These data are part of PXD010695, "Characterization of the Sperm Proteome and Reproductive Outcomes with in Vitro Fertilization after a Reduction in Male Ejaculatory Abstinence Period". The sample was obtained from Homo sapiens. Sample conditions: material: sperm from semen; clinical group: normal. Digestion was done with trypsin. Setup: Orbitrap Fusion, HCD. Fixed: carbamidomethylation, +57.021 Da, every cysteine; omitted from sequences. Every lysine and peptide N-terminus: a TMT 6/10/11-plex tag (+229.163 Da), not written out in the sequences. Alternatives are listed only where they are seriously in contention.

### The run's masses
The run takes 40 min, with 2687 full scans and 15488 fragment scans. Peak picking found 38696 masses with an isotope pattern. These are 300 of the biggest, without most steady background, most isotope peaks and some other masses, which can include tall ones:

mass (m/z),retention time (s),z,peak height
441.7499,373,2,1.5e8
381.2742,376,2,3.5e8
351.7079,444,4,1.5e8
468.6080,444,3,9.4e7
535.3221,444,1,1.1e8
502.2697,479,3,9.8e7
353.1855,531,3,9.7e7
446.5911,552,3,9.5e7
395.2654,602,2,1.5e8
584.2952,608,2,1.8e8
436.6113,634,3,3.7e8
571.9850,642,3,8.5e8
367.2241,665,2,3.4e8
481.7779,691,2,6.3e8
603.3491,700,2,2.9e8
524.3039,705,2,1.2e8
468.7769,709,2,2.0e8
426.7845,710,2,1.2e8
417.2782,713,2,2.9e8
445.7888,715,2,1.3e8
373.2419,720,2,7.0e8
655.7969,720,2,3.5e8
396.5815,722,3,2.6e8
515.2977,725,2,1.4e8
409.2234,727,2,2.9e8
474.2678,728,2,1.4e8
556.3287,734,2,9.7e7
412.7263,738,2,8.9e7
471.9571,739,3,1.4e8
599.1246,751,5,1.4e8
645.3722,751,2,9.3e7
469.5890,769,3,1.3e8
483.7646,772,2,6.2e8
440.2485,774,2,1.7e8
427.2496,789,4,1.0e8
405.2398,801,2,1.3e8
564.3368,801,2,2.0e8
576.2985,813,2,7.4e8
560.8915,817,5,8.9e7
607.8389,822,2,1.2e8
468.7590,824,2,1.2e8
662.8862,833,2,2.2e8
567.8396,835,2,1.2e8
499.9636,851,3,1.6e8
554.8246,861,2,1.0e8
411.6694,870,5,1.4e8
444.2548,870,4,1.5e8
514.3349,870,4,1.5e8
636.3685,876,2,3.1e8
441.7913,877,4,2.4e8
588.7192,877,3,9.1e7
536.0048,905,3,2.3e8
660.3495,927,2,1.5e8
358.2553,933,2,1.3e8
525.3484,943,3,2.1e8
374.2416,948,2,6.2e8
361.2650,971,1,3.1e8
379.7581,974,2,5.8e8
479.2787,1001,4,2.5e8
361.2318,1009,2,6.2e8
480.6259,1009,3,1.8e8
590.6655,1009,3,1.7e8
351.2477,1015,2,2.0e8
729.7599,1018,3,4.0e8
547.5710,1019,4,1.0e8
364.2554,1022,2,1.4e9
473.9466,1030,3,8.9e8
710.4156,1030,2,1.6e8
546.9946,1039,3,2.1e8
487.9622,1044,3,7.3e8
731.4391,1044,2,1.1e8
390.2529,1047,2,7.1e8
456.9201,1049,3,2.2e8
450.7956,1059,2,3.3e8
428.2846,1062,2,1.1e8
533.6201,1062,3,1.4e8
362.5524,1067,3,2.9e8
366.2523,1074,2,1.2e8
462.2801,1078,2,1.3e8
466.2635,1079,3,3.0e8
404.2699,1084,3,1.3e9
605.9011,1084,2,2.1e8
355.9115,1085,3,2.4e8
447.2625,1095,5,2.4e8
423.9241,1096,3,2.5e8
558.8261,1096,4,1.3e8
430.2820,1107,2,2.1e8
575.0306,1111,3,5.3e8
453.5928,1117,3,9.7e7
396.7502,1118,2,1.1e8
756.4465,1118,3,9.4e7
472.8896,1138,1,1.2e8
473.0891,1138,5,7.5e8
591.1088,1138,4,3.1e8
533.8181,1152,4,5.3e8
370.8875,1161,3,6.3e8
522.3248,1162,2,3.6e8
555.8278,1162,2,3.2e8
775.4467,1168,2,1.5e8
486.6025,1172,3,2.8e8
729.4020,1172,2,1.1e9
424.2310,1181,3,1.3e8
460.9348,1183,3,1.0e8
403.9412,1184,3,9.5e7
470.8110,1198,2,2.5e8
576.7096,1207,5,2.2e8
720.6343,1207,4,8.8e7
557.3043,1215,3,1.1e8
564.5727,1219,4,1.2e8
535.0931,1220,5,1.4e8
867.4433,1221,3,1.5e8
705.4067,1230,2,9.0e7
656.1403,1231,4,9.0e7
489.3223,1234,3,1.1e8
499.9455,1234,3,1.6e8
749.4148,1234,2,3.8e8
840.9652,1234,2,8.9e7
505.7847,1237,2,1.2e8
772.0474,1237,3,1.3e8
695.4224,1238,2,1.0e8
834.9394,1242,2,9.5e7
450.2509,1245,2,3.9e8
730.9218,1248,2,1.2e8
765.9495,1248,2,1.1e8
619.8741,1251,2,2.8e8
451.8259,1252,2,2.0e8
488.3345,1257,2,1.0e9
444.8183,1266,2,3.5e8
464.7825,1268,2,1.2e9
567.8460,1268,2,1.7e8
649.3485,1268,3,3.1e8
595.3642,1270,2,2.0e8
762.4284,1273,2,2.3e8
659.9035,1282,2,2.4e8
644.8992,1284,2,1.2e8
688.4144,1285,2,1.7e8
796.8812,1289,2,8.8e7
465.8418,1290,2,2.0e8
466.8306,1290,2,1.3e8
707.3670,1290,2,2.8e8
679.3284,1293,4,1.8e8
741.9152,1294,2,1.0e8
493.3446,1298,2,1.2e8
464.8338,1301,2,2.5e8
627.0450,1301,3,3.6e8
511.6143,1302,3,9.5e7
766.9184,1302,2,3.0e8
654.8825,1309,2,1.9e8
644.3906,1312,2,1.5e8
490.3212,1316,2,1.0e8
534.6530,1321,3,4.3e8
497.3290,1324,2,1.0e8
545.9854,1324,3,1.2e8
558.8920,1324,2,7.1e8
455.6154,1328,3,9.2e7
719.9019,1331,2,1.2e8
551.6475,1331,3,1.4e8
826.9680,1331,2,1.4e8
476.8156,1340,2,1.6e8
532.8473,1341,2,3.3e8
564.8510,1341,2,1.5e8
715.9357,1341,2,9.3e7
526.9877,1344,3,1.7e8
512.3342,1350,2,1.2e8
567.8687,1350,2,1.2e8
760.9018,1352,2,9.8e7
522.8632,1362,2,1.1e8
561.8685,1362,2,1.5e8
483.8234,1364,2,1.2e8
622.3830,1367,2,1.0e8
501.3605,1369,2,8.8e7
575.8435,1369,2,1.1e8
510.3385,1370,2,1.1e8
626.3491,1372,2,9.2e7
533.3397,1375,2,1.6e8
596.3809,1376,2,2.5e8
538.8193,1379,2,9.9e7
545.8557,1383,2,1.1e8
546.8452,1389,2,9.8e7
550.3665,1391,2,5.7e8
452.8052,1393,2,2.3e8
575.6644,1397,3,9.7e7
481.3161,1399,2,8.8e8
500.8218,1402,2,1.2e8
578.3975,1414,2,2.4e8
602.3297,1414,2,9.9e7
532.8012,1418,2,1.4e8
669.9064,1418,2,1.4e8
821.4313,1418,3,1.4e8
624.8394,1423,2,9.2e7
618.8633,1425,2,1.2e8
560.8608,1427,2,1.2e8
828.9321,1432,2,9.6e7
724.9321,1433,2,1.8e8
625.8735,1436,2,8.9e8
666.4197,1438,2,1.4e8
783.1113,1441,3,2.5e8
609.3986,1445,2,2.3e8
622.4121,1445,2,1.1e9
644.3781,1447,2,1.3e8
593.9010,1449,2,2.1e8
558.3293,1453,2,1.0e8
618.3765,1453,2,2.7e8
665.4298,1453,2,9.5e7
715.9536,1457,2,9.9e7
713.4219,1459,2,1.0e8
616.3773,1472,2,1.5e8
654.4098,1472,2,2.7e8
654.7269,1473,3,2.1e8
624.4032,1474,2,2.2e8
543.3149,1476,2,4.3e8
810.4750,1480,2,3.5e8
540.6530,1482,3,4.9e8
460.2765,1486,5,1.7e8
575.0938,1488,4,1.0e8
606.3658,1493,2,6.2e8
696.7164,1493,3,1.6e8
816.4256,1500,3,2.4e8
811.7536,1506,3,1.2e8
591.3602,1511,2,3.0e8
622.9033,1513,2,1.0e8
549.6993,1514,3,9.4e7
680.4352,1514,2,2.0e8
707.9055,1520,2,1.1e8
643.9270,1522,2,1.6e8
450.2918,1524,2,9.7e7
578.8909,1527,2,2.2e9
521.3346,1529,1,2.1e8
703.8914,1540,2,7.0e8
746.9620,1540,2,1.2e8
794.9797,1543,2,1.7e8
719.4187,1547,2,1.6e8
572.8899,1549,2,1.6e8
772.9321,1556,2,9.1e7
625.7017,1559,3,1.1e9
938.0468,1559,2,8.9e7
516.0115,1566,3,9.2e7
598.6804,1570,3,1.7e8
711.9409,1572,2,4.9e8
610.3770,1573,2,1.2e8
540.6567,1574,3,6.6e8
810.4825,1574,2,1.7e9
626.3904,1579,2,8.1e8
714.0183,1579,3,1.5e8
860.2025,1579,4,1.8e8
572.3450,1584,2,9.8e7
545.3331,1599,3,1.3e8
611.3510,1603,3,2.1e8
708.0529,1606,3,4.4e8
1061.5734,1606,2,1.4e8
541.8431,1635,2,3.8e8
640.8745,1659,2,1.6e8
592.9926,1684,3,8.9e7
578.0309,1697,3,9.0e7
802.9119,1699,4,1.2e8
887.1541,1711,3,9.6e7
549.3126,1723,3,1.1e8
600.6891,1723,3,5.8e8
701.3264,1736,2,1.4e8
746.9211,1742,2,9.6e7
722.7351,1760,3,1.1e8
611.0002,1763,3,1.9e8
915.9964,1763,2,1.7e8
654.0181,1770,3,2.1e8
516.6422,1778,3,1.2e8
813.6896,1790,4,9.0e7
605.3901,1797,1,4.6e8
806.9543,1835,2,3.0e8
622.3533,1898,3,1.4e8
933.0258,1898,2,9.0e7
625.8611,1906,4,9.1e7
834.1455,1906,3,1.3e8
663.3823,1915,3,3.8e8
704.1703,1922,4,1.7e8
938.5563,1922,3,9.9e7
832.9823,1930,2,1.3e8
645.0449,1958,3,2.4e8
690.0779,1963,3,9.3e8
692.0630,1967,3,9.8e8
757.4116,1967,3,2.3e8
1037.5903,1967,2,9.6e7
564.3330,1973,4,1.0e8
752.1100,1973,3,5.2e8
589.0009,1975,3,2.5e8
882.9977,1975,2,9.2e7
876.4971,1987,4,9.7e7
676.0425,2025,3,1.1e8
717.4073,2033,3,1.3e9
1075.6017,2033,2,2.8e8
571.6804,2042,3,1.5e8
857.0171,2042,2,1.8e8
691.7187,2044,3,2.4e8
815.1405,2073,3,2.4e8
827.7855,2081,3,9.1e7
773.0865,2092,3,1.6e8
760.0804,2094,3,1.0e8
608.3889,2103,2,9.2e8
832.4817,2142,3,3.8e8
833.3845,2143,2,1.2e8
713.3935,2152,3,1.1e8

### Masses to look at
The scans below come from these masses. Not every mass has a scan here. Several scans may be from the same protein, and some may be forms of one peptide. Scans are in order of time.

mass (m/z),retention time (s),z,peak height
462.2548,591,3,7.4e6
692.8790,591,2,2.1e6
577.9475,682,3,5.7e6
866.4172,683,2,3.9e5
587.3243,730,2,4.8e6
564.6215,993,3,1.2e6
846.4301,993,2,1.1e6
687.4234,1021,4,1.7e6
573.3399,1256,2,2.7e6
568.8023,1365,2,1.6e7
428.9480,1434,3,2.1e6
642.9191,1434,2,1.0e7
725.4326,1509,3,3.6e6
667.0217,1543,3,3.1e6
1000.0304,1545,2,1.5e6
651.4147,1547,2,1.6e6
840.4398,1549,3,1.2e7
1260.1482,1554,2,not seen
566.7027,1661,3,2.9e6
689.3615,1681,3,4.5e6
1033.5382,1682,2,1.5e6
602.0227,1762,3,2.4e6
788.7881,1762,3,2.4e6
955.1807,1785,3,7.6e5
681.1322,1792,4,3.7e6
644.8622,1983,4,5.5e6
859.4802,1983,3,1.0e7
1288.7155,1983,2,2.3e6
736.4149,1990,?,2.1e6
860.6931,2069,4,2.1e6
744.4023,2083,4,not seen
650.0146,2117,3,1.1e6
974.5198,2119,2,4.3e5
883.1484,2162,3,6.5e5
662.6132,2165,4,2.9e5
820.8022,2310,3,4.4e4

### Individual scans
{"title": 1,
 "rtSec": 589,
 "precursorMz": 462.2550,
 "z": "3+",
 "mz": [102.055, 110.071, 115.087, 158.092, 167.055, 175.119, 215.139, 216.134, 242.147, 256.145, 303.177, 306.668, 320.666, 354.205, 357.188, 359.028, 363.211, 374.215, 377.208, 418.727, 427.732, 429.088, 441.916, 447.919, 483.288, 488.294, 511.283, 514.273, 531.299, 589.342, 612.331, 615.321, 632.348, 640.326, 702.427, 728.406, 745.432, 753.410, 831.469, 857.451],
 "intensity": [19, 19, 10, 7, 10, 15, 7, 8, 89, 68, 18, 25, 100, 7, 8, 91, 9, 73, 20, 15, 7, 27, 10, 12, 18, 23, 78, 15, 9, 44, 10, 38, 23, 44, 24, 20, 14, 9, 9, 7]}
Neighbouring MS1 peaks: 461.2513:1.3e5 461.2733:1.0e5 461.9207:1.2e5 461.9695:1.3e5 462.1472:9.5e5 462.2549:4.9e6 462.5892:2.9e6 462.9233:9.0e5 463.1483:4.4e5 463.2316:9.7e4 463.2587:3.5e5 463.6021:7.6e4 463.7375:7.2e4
Sequence: GSHELTR(cit)AGAR
Estimated probability: 0.90
Close rivals: none
Source protein: Isoform 7 of Outer dense fiber protein 2 (ODF2, Q5BJF6-7) (or a close relative)
Marked peaks: {"E immonium": 102.055, "H immonium": 110.071, "y1-NH3": 158.092, "y1": 175.119, "int(LT)": 215.139, "b3++": 256.145, "y3": 303.177, "b4++": 320.666, "y4-NH3": 357.188, "y4": 374.215, "b5++": 377.208, "b6-H2O++": 418.727, "b6++": 427.732, "a3": 483.288, "b3": 511.283, "y5-NH3": 514.273, "y5": 531.299, "a4": 612.331, "y6-NH3": 615.321, "y6": 632.348, "b4": 640.326, "y7-NH3": 728.406, "y7": 745.432, "b5": 753.410, "y8-NH3": 857.451}

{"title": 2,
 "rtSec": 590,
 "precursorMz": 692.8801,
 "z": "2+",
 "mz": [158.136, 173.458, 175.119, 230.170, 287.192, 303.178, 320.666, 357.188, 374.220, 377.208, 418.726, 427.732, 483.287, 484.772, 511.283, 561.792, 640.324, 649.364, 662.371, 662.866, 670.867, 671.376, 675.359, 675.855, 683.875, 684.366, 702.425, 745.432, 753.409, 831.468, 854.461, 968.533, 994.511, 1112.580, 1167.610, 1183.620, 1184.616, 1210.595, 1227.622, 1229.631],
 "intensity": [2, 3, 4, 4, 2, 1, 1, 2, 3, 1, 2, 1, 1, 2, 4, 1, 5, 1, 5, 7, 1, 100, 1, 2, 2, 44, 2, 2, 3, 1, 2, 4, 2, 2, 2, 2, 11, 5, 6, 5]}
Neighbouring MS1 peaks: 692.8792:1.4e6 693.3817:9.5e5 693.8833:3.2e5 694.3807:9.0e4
Same neutral mass as scan 1, in a different charge state and at about the same time. The peaks in common include that scan's b3, b4, b5, b5++, b6++, y1, y3 and y7.
Sequence: GSHELTR(cit)AGAR
Estimated probability: 0.85
Close rivals: none
Source protein: Isoform 7 of Outer dense fiber protein 2 (ODF2, Q5BJF6-7) (or a close relative)
Marked peaks: {"y1": 175.119, "tag ion": 230.170, "b1": 287.192, "y3": 303.178, "y4-NH3": 357.188, "b2": 374.220, "b5++": 377.208, "b6-H2O++": 418.726, "b6++": 427.732, "a3": 483.287, "b3": 511.283, "b9-NH3++": 561.792, "b4": 640.324, "p-H2O++": 683.875, "p-NH3++": 684.366, "y7": 745.432, "b5": 753.409, "b6": 854.461, "b7-NH3": 994.511}

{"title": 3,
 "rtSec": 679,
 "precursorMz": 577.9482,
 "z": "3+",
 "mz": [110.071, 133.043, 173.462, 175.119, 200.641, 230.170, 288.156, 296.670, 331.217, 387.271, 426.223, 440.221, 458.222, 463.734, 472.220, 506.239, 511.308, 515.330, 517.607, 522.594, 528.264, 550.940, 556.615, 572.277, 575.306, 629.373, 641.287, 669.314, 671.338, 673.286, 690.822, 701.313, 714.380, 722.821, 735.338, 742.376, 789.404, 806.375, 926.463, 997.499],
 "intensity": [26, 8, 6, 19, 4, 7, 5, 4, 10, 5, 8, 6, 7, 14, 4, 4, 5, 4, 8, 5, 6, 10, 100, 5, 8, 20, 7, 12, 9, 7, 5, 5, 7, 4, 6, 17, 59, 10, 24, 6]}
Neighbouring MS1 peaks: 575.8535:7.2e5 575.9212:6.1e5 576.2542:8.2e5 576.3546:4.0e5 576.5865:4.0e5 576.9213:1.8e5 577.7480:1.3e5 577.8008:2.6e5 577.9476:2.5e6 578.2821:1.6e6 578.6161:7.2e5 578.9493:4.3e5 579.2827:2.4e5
Sequence: TPM(ox)CAHCNQVIR
Estimated probability: 0.99
Close rivals: none
Source protein: PDZ and LIM domain protein 5 (PDLIM5, Q96HC4)
Marked peaks: {"H immonium": 110.071, "C(cam) immonium": 133.043, "y1": 175.119, "tag ion": 230.170, "b1": 331.217, "y3": 387.271, "y7++": 463.734, "b6++": 472.220, "b3-CH4SO": 511.308, "y4": 515.330, "p-CH4SO+++": 556.615, "p-NH3+++": 572.277, "b3": 575.306, "y5": 629.373, "y11-CH4SO++": 669.314, "b4-CH4SO": 671.338, "b9++": 673.286, "y11++": 701.313, "b10++": 722.821, "b4": 735.338, "b5-CH4SO": 742.376, "y6": 789.404, "b5": 806.375, "y7": 926.463, "y8": 997.499}

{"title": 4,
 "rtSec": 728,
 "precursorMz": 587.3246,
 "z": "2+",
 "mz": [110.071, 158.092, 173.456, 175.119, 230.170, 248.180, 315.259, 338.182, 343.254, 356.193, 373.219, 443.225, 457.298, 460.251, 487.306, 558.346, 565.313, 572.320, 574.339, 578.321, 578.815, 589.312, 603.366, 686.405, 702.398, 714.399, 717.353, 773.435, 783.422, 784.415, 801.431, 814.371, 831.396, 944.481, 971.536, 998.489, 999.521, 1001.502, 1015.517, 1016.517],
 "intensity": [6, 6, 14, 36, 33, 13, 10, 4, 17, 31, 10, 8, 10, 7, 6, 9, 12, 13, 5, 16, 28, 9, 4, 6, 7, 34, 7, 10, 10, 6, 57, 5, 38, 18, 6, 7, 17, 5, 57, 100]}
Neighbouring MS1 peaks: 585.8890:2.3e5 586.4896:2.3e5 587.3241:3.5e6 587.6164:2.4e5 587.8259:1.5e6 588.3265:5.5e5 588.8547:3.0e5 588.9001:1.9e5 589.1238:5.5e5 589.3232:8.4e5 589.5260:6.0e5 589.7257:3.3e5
Sequence: LNEQSPTR
Estimated probability: 0.99
Close rivals: none
Source protein: Vesicle-trafficking protein SEC22b (SEC22B, O75396)
Marked peaks: {"y1-NH3": 158.092, "y1": 175.119, "tag ion": 230.170, "a1": 315.259, "b1": 343.254, "y3-NH3": 356.193, "y3": 373.219, "y4-NH3": 443.225, "b2": 457.298, "y4": 460.251, "a3": 558.346, "p-H2O++": 578.321, "p-NH3++": 578.815, "a4": 686.405, "b4": 714.399, "y6": 717.353, "a5": 773.435, "b5-H2O": 783.422, "b5": 801.431, "y7-NH3": 814.371, "y7": 831.396}

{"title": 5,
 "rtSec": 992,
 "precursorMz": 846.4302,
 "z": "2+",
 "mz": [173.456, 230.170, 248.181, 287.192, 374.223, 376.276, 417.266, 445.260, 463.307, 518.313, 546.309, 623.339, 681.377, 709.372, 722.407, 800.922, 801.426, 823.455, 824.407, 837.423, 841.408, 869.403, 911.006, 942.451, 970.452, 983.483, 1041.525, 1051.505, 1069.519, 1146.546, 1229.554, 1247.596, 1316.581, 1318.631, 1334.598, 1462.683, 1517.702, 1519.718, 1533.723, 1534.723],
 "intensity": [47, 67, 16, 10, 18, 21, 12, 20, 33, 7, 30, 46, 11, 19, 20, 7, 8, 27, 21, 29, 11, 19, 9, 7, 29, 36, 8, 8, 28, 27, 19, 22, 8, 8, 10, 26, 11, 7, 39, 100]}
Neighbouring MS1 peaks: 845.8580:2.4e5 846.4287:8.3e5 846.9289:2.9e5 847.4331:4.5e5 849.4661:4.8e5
Sequence: GSATYCTVCSK
Estimated probability: 0.99
Close rivals: none
Source protein: Cytoplasmic 60S subunit biogenesis factor ZNF622 (ZNF622, Q969S3)
Marked peaks: {"tag ion": 230.170, "b1": 287.192, "b2": 374.223, "y1": 376.276, "a3": 417.266, "b3": 445.260, "y2": 463.307, "a4": 518.313, "b4": 546.309, "y3": 623.339, "a5": 681.377, "b5": 709.372, "y4": 722.407, "y5": 823.455, "p-H2O++": 837.423, "a6": 841.408, "b6": 869.403, "a7": 942.451, "b7": 970.452, "y6": 983.483, "a8": 1041.525, "b8-H2O": 1051.505, "b8": 1069.519, "y7": 1146.546, "b9": 1229.554, "y8": 1247.596, "b10": 1316.581, "y9": 1318.631}

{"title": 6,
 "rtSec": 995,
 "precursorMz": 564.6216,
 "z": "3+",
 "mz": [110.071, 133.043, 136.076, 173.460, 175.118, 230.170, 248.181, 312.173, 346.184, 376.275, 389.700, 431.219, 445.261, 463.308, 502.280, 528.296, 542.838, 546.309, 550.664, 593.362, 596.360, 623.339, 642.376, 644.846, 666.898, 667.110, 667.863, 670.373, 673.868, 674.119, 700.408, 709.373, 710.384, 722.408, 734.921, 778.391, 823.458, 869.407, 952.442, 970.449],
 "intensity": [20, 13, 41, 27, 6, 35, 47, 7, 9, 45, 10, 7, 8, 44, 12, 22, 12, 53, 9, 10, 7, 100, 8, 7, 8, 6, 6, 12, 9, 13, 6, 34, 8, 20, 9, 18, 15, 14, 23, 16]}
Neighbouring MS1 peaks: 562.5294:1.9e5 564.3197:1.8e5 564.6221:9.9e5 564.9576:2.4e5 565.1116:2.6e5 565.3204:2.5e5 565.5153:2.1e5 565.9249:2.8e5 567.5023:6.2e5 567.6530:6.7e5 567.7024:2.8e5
The same neutral mass as scan 5, at another charge and at about the same time. Shared peaks include scan 5's b5, b6, b7, y1, y2, y3, y4 and y5.
Sequence: GSATYCTVCSK
Estimated probability: 0.99
Close rivals: none
Source protein: Cytoplasmic 60S subunit biogenesis factor ZNF622 (ZNF622, Q969S3)
Marked peaks: {"C(cam) immonium": 133.043, "Y immonium": 136.076, "tag ion": 230.170, "y3++": 312.173, "y1": 376.275, "b3": 445.261, "y2": 463.308, "b4-H2O": 528.296, "b4": 546.309, "y3": 623.339, "b5": 709.373, "y4": 722.408, "y5": 823.458, "b6": 869.407, "b7-H2O": 952.442, "b7": 970.449}

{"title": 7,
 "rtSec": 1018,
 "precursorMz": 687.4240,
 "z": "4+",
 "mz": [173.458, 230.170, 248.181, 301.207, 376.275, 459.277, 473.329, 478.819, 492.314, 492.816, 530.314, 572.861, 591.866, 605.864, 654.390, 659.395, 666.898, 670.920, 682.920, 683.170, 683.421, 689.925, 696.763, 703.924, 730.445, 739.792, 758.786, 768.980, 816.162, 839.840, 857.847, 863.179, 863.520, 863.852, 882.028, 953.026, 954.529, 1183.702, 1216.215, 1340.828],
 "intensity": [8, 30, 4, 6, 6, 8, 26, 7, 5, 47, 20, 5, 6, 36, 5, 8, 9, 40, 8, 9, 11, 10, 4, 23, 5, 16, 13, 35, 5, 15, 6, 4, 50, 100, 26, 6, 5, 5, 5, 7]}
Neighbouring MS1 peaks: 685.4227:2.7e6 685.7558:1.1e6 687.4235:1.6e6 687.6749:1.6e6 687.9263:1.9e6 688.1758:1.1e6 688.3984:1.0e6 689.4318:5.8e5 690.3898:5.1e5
Sequence: ASAAPKPEPVPVQKGEPK
Estimated probability: 0.99
Close rivals: none
Source protein: PDZ and LIM domain protein 5 (PDLIM5, Q96HC4)
Marked peaks: {"tag ion": 230.170, "b1": 301.207, "y1": 376.275, "b3": 459.277, "y2": 473.329, "b6++": 492.816, "b4": 530.314, "y6++": 572.861, "b8++": 605.864, "b9++": 654.390, "y4": 659.395, "y8++": 670.920, "p-H2O++++": 682.920, "p-NH3++++": 683.170, "p-NH3++++ isotope": 683.421, "b14+++": 696.763, "b10++": 703.924, "y14+++": 739.792, "b16+++": 758.786, "y10++": 768.980, "y17+++": 816.162, "y12++": 882.028, "y8": 1340.828}

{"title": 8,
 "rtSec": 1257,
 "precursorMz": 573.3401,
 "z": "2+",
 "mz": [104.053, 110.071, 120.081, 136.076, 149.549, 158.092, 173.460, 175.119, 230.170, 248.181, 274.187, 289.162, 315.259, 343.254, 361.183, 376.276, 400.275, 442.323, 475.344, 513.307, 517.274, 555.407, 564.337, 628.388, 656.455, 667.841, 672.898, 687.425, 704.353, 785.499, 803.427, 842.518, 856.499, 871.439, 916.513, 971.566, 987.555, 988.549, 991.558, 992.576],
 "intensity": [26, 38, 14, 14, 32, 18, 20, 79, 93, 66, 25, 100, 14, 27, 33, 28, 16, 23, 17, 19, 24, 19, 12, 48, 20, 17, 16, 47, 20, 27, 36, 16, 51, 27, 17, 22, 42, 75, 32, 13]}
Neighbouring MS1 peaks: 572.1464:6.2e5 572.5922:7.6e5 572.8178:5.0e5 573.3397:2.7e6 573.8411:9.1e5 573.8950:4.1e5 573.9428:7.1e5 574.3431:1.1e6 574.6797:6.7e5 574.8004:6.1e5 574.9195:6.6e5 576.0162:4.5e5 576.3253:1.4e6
Sequence: LVLTEGER
Estimated probability: 0.99
Close rivals: none
Source protein: Probable E3 ubiquitin-protein ligase HECTD4 (HECTD4, Q9Y4D8)
Marked peaks: {"y1-NH3": 158.092, "y1": 175.119, "tag ion": 230.170, "a1": 315.259, "b1": 343.254, "y3": 361.183, "b2": 442.323, "b3": 555.407, "p-H2O++": 564.337, "b4": 656.455, "y6": 704.353, "b5": 785.499, "y7": 803.427, "b6": 842.518, "b7": 971.566}

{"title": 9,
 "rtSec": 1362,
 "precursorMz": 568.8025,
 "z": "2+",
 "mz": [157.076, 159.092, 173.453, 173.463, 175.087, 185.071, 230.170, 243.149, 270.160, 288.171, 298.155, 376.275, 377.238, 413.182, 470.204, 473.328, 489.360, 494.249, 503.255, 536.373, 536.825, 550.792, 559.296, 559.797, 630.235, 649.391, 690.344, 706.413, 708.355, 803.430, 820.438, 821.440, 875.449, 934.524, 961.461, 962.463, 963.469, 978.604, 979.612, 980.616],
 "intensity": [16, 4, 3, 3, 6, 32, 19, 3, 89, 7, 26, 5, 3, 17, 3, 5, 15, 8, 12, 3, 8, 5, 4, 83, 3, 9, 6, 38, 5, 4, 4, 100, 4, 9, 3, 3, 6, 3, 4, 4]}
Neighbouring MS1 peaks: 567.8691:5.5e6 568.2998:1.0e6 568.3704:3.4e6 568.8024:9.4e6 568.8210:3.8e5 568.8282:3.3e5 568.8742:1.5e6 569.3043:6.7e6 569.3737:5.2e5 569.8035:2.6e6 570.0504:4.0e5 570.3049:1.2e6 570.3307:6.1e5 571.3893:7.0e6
Sequence: no confident match

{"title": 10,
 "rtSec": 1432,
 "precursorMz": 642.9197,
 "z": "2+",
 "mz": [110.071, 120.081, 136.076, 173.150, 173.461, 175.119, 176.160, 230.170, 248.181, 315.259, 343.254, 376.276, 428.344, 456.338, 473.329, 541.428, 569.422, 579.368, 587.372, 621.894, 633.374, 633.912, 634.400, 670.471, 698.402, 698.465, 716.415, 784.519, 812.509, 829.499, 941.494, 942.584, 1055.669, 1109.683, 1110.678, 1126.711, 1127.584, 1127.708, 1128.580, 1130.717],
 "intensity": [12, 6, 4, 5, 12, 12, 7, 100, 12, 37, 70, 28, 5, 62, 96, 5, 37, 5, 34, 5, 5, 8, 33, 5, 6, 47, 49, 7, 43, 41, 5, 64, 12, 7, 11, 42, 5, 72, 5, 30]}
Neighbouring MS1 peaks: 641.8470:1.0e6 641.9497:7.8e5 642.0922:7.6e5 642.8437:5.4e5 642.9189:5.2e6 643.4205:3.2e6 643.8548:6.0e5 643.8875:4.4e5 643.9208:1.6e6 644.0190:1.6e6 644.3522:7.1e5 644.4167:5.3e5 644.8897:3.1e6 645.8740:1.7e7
Sequence: LLLENPK
Estimated probability: 0.98
Close rivals: none
Source protein: Isoleucine--tRNA ligase, cytoplasmic (IARS1, P41252) (or a close relative)
Marked peaks: {"tag ion": 230.170, "a1": 315.259, "b1": 343.254, "y1": 376.276, "a2": 428.344, "b2": 456.338, "y2": 473.329, "a3": 541.428, "b3": 569.422, "y3": 587.372, "p-H2O++": 633.912, "p-NH3++": 634.400, "a4": 670.471, "y4-H2O": 698.402, "b4": 698.465, "y4": 716.415, "a5": 784.519, "b5": 812.509, "y5": 829.499, "y6": 942.584}

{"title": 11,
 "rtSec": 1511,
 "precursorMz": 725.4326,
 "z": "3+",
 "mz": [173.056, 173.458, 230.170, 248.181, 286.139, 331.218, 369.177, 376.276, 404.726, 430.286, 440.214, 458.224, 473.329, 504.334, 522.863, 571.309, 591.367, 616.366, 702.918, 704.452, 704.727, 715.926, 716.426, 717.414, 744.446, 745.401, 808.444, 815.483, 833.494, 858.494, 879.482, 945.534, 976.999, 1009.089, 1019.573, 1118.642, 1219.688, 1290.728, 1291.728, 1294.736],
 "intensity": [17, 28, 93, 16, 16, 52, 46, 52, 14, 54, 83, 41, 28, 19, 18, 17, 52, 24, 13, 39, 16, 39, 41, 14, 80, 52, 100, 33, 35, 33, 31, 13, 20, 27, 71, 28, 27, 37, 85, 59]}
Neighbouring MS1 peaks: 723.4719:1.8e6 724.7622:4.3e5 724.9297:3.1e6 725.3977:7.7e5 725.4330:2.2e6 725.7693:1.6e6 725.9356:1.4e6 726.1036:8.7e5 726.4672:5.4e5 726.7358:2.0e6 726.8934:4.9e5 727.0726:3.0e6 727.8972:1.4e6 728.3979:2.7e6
Sequence: LVEEVTDDKTLPK
Estimated probability: 0.70
Close rivals: none
Source protein: Guanosine-3',5'-bis(diphosphate) 3'-pyrophosphohydrolase MESH1 (HDDC3, Q8N4P3), if the peptide is right
Marked peaks: {"tag ion": 230.170, "y1": 376.276, "y2": 473.329, "y5++": 522.863}
Likely co-fragmented peptide: TVWEISQK/2 at m/z 724.93, with b2 430.286, y2 504.334, y3 591.367, b3 616.366, y4 704.452, y5 833.494, b5 858.494, y6 1019.573, y7 1118.642

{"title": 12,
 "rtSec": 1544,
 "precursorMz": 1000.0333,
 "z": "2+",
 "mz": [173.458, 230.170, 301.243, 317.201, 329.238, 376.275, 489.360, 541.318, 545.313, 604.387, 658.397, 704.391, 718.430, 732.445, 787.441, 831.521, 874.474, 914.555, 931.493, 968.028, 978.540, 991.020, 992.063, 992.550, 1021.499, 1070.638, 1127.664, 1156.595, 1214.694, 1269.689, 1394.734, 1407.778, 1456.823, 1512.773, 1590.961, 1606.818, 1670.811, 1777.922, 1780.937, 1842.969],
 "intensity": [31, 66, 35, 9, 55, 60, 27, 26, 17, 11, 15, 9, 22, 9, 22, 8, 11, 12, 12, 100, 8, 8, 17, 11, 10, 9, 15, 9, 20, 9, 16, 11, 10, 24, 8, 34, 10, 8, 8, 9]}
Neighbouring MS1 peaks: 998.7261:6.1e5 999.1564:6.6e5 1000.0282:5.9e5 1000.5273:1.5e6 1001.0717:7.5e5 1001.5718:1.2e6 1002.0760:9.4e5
Sequence: VPDSTYEM(ox)IGGLDK
Estimated probability: 0.90
Close rivals: none
Source protein: 26S proteasome regulatory subunit 8 (PSMC5, P62195)
Marked peaks: {"tag ion": 230.170, "a1": 301.243, "b1": 329.238, "y1": 376.275, "b3": 541.318, "y3": 604.387, "y5": 718.430, "y6": 831.521, "y7-CH4SO": 914.555, "p-CH4SO++": 968.028, "y7": 978.540, "p-H2O++": 991.020, "b7": 1021.499, "y11-CH4SO": 1394.734, "y13-CH4SO": 1606.818, "y13": 1670.811}

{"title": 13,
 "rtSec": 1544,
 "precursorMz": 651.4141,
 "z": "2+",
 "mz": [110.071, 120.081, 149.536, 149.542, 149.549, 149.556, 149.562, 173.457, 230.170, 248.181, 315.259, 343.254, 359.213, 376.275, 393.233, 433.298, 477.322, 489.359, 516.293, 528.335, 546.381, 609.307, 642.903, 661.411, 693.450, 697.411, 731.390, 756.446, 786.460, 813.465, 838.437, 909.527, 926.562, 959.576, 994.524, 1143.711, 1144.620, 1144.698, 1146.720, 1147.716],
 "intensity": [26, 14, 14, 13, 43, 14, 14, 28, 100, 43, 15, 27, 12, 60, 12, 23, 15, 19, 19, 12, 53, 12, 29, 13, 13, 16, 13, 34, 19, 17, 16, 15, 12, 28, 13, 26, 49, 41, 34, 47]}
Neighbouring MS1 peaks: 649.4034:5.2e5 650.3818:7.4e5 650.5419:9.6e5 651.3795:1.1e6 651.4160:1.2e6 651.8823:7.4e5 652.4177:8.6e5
Sequence: EINNLLK
Estimated probability: 0.60
Close rivals: ELNNLLK (0.15); EINNIIK (0.15)
Source protein: Probable E3 ubiquitin-protein ligase HECTD4 (HECTD4, Q9Y4D8) (or a close relative)
Marked peaks for the leading candidate: {"tag ion": 230.170, "b1": 359.213, "y1": 376.275, "y2": 489.359, "p-NH3++": 642.903, "b5": 813.465, "b6-NH3": 909.527}

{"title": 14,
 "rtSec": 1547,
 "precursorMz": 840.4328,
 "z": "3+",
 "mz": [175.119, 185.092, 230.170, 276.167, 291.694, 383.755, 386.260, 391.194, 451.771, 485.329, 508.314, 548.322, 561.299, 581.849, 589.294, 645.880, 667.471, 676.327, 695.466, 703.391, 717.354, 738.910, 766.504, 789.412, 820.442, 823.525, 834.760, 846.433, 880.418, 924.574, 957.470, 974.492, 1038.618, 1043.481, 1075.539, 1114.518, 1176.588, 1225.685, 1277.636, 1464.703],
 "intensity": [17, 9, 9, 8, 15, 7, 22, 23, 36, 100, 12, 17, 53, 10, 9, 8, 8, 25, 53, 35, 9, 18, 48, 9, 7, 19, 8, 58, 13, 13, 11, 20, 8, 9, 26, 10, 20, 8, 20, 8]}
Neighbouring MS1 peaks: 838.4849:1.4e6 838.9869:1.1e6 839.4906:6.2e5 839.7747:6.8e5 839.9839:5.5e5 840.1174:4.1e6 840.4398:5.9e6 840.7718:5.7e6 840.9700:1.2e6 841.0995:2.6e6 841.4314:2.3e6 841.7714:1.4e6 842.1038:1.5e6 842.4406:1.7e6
Sequence: KAEDLFQDAYYQSPETR
Estimated probability: 0.99
Close rivals: none
Source protein: Probable bifunctional dTTP/UTP pyrophosphatase/methyltransferase protein (ASMTL, O95671)
Marked peaks: {"y1": 175.119, "tag ion": 230.170, "y2": 276.167, "b4++": 451.771, "b5++": 508.314, "b6++": 581.849, "y5": 589.294, "b7++": 645.880, "b8++": 703.391, "y6": 717.354, "b9++": 738.910, "b10++": 820.442, "p-NH3+++": 834.760, "y7": 880.418, "y8": 1043.481, "y9": 1114.518}

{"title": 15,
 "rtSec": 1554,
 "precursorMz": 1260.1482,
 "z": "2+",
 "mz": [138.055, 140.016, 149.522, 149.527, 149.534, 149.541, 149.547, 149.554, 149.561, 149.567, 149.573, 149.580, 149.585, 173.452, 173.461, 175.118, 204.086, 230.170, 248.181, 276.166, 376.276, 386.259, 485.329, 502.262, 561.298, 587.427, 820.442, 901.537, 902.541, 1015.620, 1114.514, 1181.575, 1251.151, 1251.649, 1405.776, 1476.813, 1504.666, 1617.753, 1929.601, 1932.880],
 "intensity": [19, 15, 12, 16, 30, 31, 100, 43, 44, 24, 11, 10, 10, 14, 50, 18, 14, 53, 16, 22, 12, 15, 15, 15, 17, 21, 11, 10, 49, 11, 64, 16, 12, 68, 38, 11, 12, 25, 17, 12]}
Same neutral mass as scan 14, at another charge and at about the same time. Recurring here: that scan's b10++, y1, y2 and y9.
Sequence: KAEDLFQDAYYQSPETR
Estimated probability: 0.99
Close rivals: none
Source protein: Probable bifunctional dTTP/UTP pyrophosphatase/methyltransferase protein (ASMTL, O95671)
Marked peaks: {"y1": 175.118, "tag ion": 230.170, "y2": 276.166, "y4": 502.262, "b1": 587.427, "b10++": 820.442, "b4": 902.541, "b5": 1015.620, "y9": 1114.514, "p-H2O++": 1251.151, "b8": 1405.776, "b9": 1476.813, "y12": 1504.666, "y13": 1617.753, "y16": 1932.880}

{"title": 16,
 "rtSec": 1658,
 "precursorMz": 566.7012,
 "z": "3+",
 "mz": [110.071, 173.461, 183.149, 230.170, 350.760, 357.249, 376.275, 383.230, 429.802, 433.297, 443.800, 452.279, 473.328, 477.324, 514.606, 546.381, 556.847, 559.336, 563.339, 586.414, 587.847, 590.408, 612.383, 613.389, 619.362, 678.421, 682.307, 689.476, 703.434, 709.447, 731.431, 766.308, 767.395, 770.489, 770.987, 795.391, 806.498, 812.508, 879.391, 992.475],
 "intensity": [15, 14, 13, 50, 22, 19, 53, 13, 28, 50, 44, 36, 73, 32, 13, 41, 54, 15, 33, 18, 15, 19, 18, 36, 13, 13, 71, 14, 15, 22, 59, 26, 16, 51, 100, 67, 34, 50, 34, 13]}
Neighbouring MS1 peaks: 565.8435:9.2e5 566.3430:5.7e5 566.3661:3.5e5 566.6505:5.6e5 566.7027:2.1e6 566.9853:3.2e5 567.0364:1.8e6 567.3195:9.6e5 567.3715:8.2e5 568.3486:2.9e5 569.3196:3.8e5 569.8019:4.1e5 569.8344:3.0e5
Sequence: LKWPELPK
Estimated probability: 0.99
Close rivals: none
Source protein: Retinoid-inducible serine carboxypeptidase (SCPEP1, Q9HB40)
Marked peaks: {"tag ion": 230.170, "b2++": 350.760, "y1": 376.275, "b3++": 443.800, "y2": 473.328, "b5++": 556.847, "y3": 586.414, "b6++": 613.389, "y7++": 678.421, "y5": 812.508}

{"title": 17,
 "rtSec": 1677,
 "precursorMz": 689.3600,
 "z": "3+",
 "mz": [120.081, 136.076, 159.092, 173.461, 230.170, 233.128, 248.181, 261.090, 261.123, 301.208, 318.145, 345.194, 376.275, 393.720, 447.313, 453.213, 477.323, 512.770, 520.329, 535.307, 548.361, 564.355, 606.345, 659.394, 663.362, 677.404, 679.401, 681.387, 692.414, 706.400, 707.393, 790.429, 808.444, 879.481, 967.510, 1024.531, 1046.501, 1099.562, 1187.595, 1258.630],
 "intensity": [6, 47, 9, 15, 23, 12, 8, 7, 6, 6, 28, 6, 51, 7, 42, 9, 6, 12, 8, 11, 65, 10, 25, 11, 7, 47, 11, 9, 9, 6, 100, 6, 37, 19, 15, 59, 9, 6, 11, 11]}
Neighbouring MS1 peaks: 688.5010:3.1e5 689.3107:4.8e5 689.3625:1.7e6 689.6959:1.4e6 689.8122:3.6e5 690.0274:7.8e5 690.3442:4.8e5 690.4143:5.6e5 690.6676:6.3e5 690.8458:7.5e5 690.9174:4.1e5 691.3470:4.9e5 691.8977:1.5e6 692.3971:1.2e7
Sequence: ASFATPYGYAMETAK
Estimated probability: 0.99
Close rivals: none
Source protein: Probable bifunctional dTTP/UTP pyrophosphatase/methyltransferase protein (ASMTL, O95671)
Marked peaks: {"F immonium": 120.081, "Y immonium": 136.076, "tag ion": 230.170, "int(PY-CO)": 233.128, "int(ME)": 261.090, "int(PY)": 261.123, "b1": 301.208, "int(PYG)": 318.145, "y1": 376.275, "y2": 447.313, "y7-H2O++": 512.770, "b3": 535.307, "y3": 548.361, "b4": 606.345, "y4-H2O": 659.394, "y4": 677.404, "a5": 679.401, "b5": 707.393, "y5-H2O": 790.429, "y5": 808.444, "y6": 879.481, "b7": 967.510, "b8": 1024.531, "y8": 1099.562, "b9": 1187.595, "b10": 1258.630}

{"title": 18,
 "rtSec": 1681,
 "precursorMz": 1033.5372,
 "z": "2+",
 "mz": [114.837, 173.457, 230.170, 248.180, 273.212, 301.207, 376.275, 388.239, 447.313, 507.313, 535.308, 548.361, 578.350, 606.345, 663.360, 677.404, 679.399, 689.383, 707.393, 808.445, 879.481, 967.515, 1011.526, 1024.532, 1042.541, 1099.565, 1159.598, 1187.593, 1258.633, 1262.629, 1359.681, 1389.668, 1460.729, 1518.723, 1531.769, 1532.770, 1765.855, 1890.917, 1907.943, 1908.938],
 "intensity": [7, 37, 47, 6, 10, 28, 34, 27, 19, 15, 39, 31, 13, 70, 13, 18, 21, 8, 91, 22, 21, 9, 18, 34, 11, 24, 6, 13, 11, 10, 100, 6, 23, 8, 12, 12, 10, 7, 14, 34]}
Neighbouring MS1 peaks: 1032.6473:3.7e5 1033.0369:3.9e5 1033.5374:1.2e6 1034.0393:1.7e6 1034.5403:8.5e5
Same neutral mass as scan 17, in a different charge state and at about the same time. Recurring here: scan 17's b10, y1, y2, y3, y4, y5, y6 and y8.
Sequence: ASFATPYGYAMETAK
Estimated probability: 0.99
Close rivals: none
Source protein: Probable bifunctional dTTP/UTP pyrophosphatase/methyltransferase protein (ASMTL, O95671)
Marked peaks: {"tag ion": 230.170, "a1": 273.212, "b1": 301.207, "y1": 376.275, "b2": 388.239, "y2": 447.313, "a3": 507.313, "b3": 535.308, "y3": 548.361, "a4": 578.350, "b4": 606.345, "y4": 677.404, "a5": 679.399, "b5-H2O": 689.383, "b5": 707.393, "y5": 808.445, "y6": 879.481, "b7": 967.515, "b8": 1024.532, "y7": 1042.541, "y8": 1099.565, "a9": 1159.598, "b9": 1187.593, "b10": 1258.633, "y9": 1262.629, "y10": 1359.681, "b11": 1389.668, "y11": 1460.729, "b12": 1518.723, "y12": 1531.769, "y12 isotope": 1532.770, "y14": 1765.855}

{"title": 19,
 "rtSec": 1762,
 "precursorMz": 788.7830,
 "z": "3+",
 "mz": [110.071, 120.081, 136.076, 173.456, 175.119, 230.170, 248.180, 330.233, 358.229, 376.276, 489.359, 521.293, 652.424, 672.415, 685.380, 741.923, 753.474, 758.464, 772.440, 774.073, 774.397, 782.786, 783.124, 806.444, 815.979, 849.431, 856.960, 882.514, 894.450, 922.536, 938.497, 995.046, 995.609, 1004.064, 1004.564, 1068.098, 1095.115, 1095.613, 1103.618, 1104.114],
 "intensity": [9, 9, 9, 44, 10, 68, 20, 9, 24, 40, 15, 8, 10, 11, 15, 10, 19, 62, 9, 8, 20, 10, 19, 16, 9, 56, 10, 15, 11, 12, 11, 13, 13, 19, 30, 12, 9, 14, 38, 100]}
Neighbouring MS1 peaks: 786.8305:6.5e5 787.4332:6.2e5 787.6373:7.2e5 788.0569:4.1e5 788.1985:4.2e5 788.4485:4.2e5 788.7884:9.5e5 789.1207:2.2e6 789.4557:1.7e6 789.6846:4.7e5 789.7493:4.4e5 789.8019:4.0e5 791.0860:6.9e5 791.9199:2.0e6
Sequence: QYNVDYKLETYLK
Estimated probability: 0.99
Close rivals: none
Source protein: COP9 signalosome complex subunit 4 (COPS4, Q9BT78)
Marked peaks: {"Y immonium": 136.076, "tag ion": 230.170, "a1": 330.233, "b1": 358.229, "y1": 376.276, "y2": 489.359, "b2": 521.293, "y3": 652.424, "b7++": 685.380, "b8++": 741.923, "y4": 753.474, "y8++": 758.464, "p-H2O+++": 782.786, "p-H2O+++ isotope": 783.124, "b9++": 806.444, "y9++": 815.979, "b5": 849.431, "b10++": 856.960, "y5": 882.514, "y11++": 922.536, "b11++": 938.497, "b12++": 995.046, "y12++": 1004.064, "y12++ isotope": 1004.564}

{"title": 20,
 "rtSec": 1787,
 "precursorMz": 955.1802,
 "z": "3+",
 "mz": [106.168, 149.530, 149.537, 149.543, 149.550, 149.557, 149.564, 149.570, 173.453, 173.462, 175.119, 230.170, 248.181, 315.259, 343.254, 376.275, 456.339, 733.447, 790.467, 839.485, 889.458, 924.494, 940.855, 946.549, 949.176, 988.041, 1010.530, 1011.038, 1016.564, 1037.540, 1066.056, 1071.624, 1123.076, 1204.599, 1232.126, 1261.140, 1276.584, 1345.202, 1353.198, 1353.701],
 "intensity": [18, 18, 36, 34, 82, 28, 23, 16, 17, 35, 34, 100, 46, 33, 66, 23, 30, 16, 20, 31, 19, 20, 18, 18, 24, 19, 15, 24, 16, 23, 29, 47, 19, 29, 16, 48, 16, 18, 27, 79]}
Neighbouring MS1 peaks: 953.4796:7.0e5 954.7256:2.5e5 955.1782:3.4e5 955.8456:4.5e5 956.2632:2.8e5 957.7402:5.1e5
Sequence: ILYNGPEITKEEEACQELLR
Estimated probability: 0.99
Close rivals: none
Source protein: Probable E3 ubiquitin-protein ligase HECTD4 (HECTD4, Q9Y4D8)
Marked peaks: {"y1": 175.119, "tag ion": 230.170, "a1": 315.259, "b1": 343.254, "b2": 456.339, "b4": 733.447, "b5": 790.467, "y7": 889.458, "y13++": 924.494, "p-H2O+++": 949.176, "b13++": 988.041, "b7": 1016.564, "y15++": 1037.540, "y16++": 1066.056, "y17++": 1123.076, "y18++": 1204.599, "b17++": 1232.126, "y19++": 1261.140, "y10": 1276.584, "b19++": 1345.202}

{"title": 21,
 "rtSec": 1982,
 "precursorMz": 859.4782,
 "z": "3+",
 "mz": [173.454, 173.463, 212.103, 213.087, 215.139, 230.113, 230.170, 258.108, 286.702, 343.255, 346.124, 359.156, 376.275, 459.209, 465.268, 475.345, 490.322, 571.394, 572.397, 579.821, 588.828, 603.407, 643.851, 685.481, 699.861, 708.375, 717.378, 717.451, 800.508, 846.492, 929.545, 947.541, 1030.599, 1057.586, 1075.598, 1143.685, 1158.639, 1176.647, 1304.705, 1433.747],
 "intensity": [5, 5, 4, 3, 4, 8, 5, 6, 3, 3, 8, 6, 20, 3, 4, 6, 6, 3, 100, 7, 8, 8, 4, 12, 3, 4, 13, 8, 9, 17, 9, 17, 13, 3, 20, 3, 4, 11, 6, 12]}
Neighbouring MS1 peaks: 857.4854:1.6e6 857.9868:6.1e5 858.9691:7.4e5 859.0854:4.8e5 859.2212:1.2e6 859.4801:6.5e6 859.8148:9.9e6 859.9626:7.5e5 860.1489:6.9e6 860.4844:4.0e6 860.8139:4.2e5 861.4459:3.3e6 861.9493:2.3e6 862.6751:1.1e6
Sequence: LFLNETQTQEITEDIPVK
Estimated probability: 0.99
Close rivals: none
Source protein: Isoleucine--tRNA ligase, cytoplasmic (IARS1, P41252)
Marked peaks: {"int(TQ-H2O)": 212.103, "int(IT)": 215.139, "int(TQ)": 230.113, "tag ion": 230.170, "int(QE)": 258.108, "y3++": 286.702, "b1": 343.255, "int(TED)": 346.124, "int(ETQ)": 359.156, "y1": 376.275, "int(ITED)": 459.209, "y2": 475.345, "b2": 490.322, "y3": 572.397, "b3": 603.407, "y4": 685.481, "b4": 717.451, "y5": 800.508, "b5": 846.492, "y6": 929.545, "b6": 947.541, "y7": 1030.599, "b7-H2O": 1057.586, "b7": 1075.598, "y8": 1143.685, "b8-H2O": 1158.639, "b8": 1176.647, "b9": 1304.705, "b10": 1433.747}

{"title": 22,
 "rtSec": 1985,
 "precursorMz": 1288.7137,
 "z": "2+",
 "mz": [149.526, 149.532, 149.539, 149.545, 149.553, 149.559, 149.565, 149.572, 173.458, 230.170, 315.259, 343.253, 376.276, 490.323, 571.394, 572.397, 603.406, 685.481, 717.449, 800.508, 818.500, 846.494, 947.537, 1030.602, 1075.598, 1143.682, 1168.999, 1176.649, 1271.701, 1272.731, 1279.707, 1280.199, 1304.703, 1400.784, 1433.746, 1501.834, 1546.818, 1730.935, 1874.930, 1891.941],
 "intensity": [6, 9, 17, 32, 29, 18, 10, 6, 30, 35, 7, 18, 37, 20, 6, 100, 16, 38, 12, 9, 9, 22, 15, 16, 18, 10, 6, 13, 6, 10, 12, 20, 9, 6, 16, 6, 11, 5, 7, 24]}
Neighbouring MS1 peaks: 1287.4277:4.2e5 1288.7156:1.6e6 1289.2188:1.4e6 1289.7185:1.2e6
The same neutral mass as scan 21, at another charge and at about the same time. The peaks in common include scan 21's b9, b10, y1, y3, y4, y5, y7 and y8.
Sequence: LFLNETQTQEITEDIPVK
Estimated probability: 0.99
Close rivals: none
Source protein: Isoleucine--tRNA ligase, cytoplasmic (IARS1, P41252)
Marked peaks: {"tag ion": 230.170, "a1": 315.259, "b1": 343.253, "y1": 376.276, "b2": 490.323, "y3": 572.397, "b3": 603.406, "y4": 685.481, "b4": 717.449, "y5": 800.508, "a5": 818.500, "b5": 846.494, "b6": 947.537, "y7": 1030.602, "b7": 1075.598, "y8": 1143.682, "b8": 1176.649, "y9": 1272.731, "p-H2O++": 1279.707, "p-NH3++": 1280.199, "b9": 1304.703, "y10": 1400.784, "b10": 1433.746, "y11": 1501.834, "b11": 1546.818, "y13": 1730.935, "b14-NH3": 1874.930, "b14": 1891.941}

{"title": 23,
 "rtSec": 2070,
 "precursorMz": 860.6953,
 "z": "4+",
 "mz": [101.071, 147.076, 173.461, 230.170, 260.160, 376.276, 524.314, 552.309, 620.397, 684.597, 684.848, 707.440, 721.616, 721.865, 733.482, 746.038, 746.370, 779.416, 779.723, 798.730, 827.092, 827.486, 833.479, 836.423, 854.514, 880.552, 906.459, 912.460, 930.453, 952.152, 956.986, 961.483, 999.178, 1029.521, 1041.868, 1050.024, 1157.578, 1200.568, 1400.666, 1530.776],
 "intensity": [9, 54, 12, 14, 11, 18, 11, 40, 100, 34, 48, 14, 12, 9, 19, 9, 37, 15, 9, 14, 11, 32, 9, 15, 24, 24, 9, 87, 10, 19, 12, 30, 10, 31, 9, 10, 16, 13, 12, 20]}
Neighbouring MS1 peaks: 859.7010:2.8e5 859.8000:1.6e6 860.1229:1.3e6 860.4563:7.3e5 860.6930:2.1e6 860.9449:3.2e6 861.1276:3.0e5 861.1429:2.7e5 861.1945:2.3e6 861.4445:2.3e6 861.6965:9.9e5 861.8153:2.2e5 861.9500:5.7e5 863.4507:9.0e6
Sequence: GAGHPCYLDKPEEWHTGLLDFLQGLQ
Estimated probability: 0.99
Close rivals: none
Source protein: Putative protein-lysine deacylase ABHD14B (ABHD14B, Q96IU4)
Marked peaks: {"Q immonium": 101.071, "y1": 147.076, "tag ion": 230.170, "y2": 260.160, "a4": 524.314, "b4": 552.309, "b15+++": 746.038, "b10++": 779.416, "b16+++": 779.723, "b17+++": 798.730, "b18+++": 836.423, "b20+++": 912.460, "b13++": 956.986, "b21+++": 961.483, "b22+++": 999.178, "b23+++": 1041.868, "b14++": 1050.024, "b9": 1200.568}

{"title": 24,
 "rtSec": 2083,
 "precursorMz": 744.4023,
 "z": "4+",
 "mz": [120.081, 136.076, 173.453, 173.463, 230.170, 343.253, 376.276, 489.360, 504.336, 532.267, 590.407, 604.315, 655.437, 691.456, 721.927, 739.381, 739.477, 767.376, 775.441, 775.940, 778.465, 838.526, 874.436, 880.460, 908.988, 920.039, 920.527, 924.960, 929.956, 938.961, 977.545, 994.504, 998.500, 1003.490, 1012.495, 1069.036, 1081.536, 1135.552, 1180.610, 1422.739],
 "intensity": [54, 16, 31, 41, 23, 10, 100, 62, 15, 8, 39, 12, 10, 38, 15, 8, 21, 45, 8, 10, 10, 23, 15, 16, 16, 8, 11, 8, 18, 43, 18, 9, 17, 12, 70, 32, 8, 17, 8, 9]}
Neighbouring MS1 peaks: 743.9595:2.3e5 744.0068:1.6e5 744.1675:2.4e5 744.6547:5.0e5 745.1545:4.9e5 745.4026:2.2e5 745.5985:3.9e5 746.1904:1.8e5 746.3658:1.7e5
Sequence: SEGTYLNSVIESHTEFIFTTIK
Estimated probability: 0.99
Close rivals: none
Source protein: Isoleucine--tRNA ligase, cytoplasmic (IARS1, P41252)
Marked peaks: {"F immonium": 120.081, "Y immonium": 136.076, "tag ion": 230.170, "y1": 376.276, "y2": 489.360, "y3": 590.407, "b4": 604.315, "y4": 691.456, "a5": 739.381, "b5": 767.376, "y5": 838.526, "b14++": 874.436, "b6": 880.460, "b15-H2O++": 929.956, "b15++": 938.961, "b7": 994.504, "b16-H2O++": 1003.490, "b16++": 1012.495, "b17++": 1069.036, "b8": 1081.536, "b9": 1180.610, "b11": 1422.739}

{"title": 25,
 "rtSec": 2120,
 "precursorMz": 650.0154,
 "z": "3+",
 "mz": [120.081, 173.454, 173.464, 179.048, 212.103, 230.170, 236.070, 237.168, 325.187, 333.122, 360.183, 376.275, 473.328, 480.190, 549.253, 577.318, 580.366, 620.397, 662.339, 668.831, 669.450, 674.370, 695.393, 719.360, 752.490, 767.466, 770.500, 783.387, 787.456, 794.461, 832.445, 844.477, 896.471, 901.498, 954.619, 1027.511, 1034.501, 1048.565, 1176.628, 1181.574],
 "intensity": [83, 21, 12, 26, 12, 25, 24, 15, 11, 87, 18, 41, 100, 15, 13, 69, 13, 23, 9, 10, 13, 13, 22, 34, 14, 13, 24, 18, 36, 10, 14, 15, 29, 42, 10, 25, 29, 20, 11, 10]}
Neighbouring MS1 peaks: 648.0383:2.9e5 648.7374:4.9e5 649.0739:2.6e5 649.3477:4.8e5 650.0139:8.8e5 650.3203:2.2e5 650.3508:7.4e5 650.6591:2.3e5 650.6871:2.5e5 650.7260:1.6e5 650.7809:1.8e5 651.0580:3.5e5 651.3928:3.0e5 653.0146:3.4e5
Sequence: N(deam)GM(ox)IGLSDFFFPK
Estimated probability: 0.98
Close rivals: none
Source protein: Ropporin-1-like protein (ROPN1L, Q96C74)
Marked peaks: {"F immonium": 120.081, "tag ion": 230.170, "y2++": 237.168, "y1": 376.275, "y2": 473.328, "b3": 549.253, "y3": 620.397, "b4": 662.339, "b5": 719.360, "y4": 767.466, "b6": 832.445, "b8": 1034.501, "b9": 1181.574}

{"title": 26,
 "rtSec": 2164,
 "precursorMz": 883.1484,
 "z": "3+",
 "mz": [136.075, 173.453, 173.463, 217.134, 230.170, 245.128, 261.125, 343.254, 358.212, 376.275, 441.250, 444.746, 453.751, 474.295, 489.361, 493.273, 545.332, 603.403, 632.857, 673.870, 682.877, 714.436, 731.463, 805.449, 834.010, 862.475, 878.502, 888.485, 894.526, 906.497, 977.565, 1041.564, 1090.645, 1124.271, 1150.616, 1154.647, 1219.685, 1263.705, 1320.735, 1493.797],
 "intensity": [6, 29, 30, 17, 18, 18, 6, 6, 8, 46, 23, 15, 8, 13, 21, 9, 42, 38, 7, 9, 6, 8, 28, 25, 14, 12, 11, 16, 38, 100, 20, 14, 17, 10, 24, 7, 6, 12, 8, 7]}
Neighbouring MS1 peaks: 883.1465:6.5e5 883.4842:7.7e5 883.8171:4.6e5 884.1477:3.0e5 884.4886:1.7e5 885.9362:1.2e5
Sequence: LMAPYTPFLTELM(ox)YQNLK
Estimated probability: 0.99
Close rivals: none
Source protein: Isoleucine--tRNA ligase, cytoplasmic (IARS1, P41252)
Marked peaks: {"Y immonium": 136.075, "int(PF-CO)": 217.134, "tag ion": 230.170, "int(PF)": 245.128, "int(PY)": 261.125, "b1": 343.254, "int(PFL)": 358.212, "y1": 376.275, "b2": 474.295, "y2": 489.361, "b3": 545.332, "y3": 603.403, "y4-NH3": 714.436, "y4": 731.463, "b5": 805.449, "y12-H2O++": 862.475, "a6": 878.502, "b6-H2O": 888.485, "y5": 894.526, "b6": 906.497, "y6-CH4SO": 977.565, "y6": 1041.564, "y7-CH4SO": 1090.645, "b8": 1150.616, "y7": 1154.647, "y8-CH4SO": 1219.685, "b9": 1263.705, "y9-CH4SO": 1320.735, "b11": 1493.797}

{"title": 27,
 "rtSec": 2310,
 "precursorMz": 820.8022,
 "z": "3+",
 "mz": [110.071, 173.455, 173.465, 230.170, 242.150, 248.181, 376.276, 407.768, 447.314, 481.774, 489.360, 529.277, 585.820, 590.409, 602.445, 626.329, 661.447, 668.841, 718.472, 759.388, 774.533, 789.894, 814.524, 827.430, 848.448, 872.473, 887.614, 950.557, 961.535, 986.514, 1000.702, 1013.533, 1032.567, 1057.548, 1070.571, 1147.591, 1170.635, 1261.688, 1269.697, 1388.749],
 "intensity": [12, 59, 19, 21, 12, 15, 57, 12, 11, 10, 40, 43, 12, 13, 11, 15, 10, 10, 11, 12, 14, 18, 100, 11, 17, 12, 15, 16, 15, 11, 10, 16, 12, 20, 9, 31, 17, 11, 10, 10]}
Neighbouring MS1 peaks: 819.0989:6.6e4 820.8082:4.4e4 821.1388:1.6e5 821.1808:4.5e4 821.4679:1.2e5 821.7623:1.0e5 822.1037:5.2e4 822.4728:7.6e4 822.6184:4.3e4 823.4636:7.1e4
Sequence: GQTNEINALVQLMTQTLK
Estimated probability: 0.99
Close rivals: none
Source protein: Serine/threonine-protein kinase Nek4 (NEK4, P51957)
Marked peaks: {"tag ion": 230.170, "y1": 376.276, "y2": 489.360, "y3": 590.409, "y4": 718.472, "b5": 759.388, "b6": 872.473, "y6": 950.557, "b7": 986.514, "b8": 1057.548, "b9": 1170.635, "b10": 1269.697}

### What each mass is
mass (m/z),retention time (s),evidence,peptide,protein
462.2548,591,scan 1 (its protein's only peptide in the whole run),GSHELTR(cit)AGAR,ODF2 (or a close relative) (rests on one peptide)
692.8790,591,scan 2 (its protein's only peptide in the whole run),GSHELTR(cit)AGAR,ODF2 (or a close relative) (rests on one peptide)
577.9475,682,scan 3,TPM(ox)CAHCNQVIR,PDLIM5
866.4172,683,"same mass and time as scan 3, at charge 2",TPM(ox)CAHCNQVIR,PDLIM5
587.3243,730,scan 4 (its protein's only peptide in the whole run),LNEQSPTR,SEC22B (rests on one peptide)
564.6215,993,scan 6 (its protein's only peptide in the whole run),GSATYCTVCSK,ZNF622 (rests on one peptide)
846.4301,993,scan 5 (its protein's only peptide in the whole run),GSATYCTVCSK,ZNF622 (rests on one peptide)
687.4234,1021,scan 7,ASAAPKPEPVPVQKGEPK,PDLIM5
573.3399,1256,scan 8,LVLTEGER,HECTD4
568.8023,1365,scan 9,no label,-
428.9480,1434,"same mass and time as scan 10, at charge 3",LLLENPK,IARS1 (or a close relative)
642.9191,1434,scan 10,LLLENPK,IARS1 (or a close relative)
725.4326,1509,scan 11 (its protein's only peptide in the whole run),LVEEVTDDKTLPK (uncertain),"HDDC3, if the peptide is right (rests on one peptide)"
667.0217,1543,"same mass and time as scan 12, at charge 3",VPDSTYEM(ox)IGGLDK,PSMC5
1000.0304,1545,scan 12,VPDSTYEM(ox)IGGLDK,PSMC5
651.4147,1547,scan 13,EINNLLK (I or L uncertain),HECTD4 (or a close relative)
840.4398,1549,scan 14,KAEDLFQDAYYQSPETR,ASMTL
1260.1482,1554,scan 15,KAEDLFQDAYYQSPETR,ASMTL
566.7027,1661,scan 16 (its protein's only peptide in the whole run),LKWPELPK,SCPEP1 (rests on one peptide)
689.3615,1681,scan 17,ASFATPYGYAMETAK,ASMTL
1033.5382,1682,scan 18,ASFATPYGYAMETAK,ASMTL
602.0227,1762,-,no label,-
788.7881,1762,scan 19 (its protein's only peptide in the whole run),QYNVDYKLETYLK,COPS4 (rests on one peptide)
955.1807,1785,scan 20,ILYNGPEITKEEEACQELLR,HECTD4
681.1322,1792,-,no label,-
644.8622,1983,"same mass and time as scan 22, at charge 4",LFLNETQTQEITEDIPVK,IARS1
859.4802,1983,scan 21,LFLNETQTQEITEDIPVK,IARS1
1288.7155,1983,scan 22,LFLNETQTQEITEDIPVK,IARS1
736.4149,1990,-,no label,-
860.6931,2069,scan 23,GAGHPCYLDKPEEWHTGLLDFLQGLQ,ABHD14B
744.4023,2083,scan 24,SEGTYLNSVIESHTEFIFTTIK,IARS1
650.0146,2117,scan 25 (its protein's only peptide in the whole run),N(deam)GM(ox)IGLSDFFFPK,ROPN1L (rests on one peptide)
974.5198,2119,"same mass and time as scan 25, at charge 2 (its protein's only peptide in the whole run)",N(deam)GM(ox)IGLSDFFFPK,ROPN1L (rests on one peptide)
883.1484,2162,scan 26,LMAPYTPFLTELM(ox)YQNLK,IARS1
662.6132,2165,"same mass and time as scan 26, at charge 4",LMAPYTPFLTELM(ox)YQNLK,IARS1
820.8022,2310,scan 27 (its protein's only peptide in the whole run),GQTNEINALVQLMTQTLK,NEK4 (rests on one peptide)

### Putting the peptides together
- Scans 3 and 7: 2 peptides of PDZ and LIM domain protein 5 (PDLIM5, Q96HC4). These scans cover residues 84-101 and 417-428 of its 596 residues.
- Scans 8, 13 and 20: 3 peptides of Probable E3 ubiquitin-protein ligase HECTD4 (HECTD4, Q9Y4D8). These scans cover residues 354-368 and 792-811 of its 3996 residues. 1 of the peptides could also come from a close relative.
- Scans 10, 21, 22, 24 and 26: 4 peptides of Isoleucine--tRNA ligase, cytoplasmic (IARS1, P41252). These scans cover residues 768-785, 1017-1038, 1098-1104 and 1227-1244 of its 1262 residues. 1 of the peptides could also come from a close relative.
- Scans 14, 15, 17 and 18: 2 peptides of Probable bifunctional dTTP/UTP pyrophosphatase/methyltransferase protein (ASMTL, O95671). These scans cover residues 49-63 and 409-425 of its 621 residues.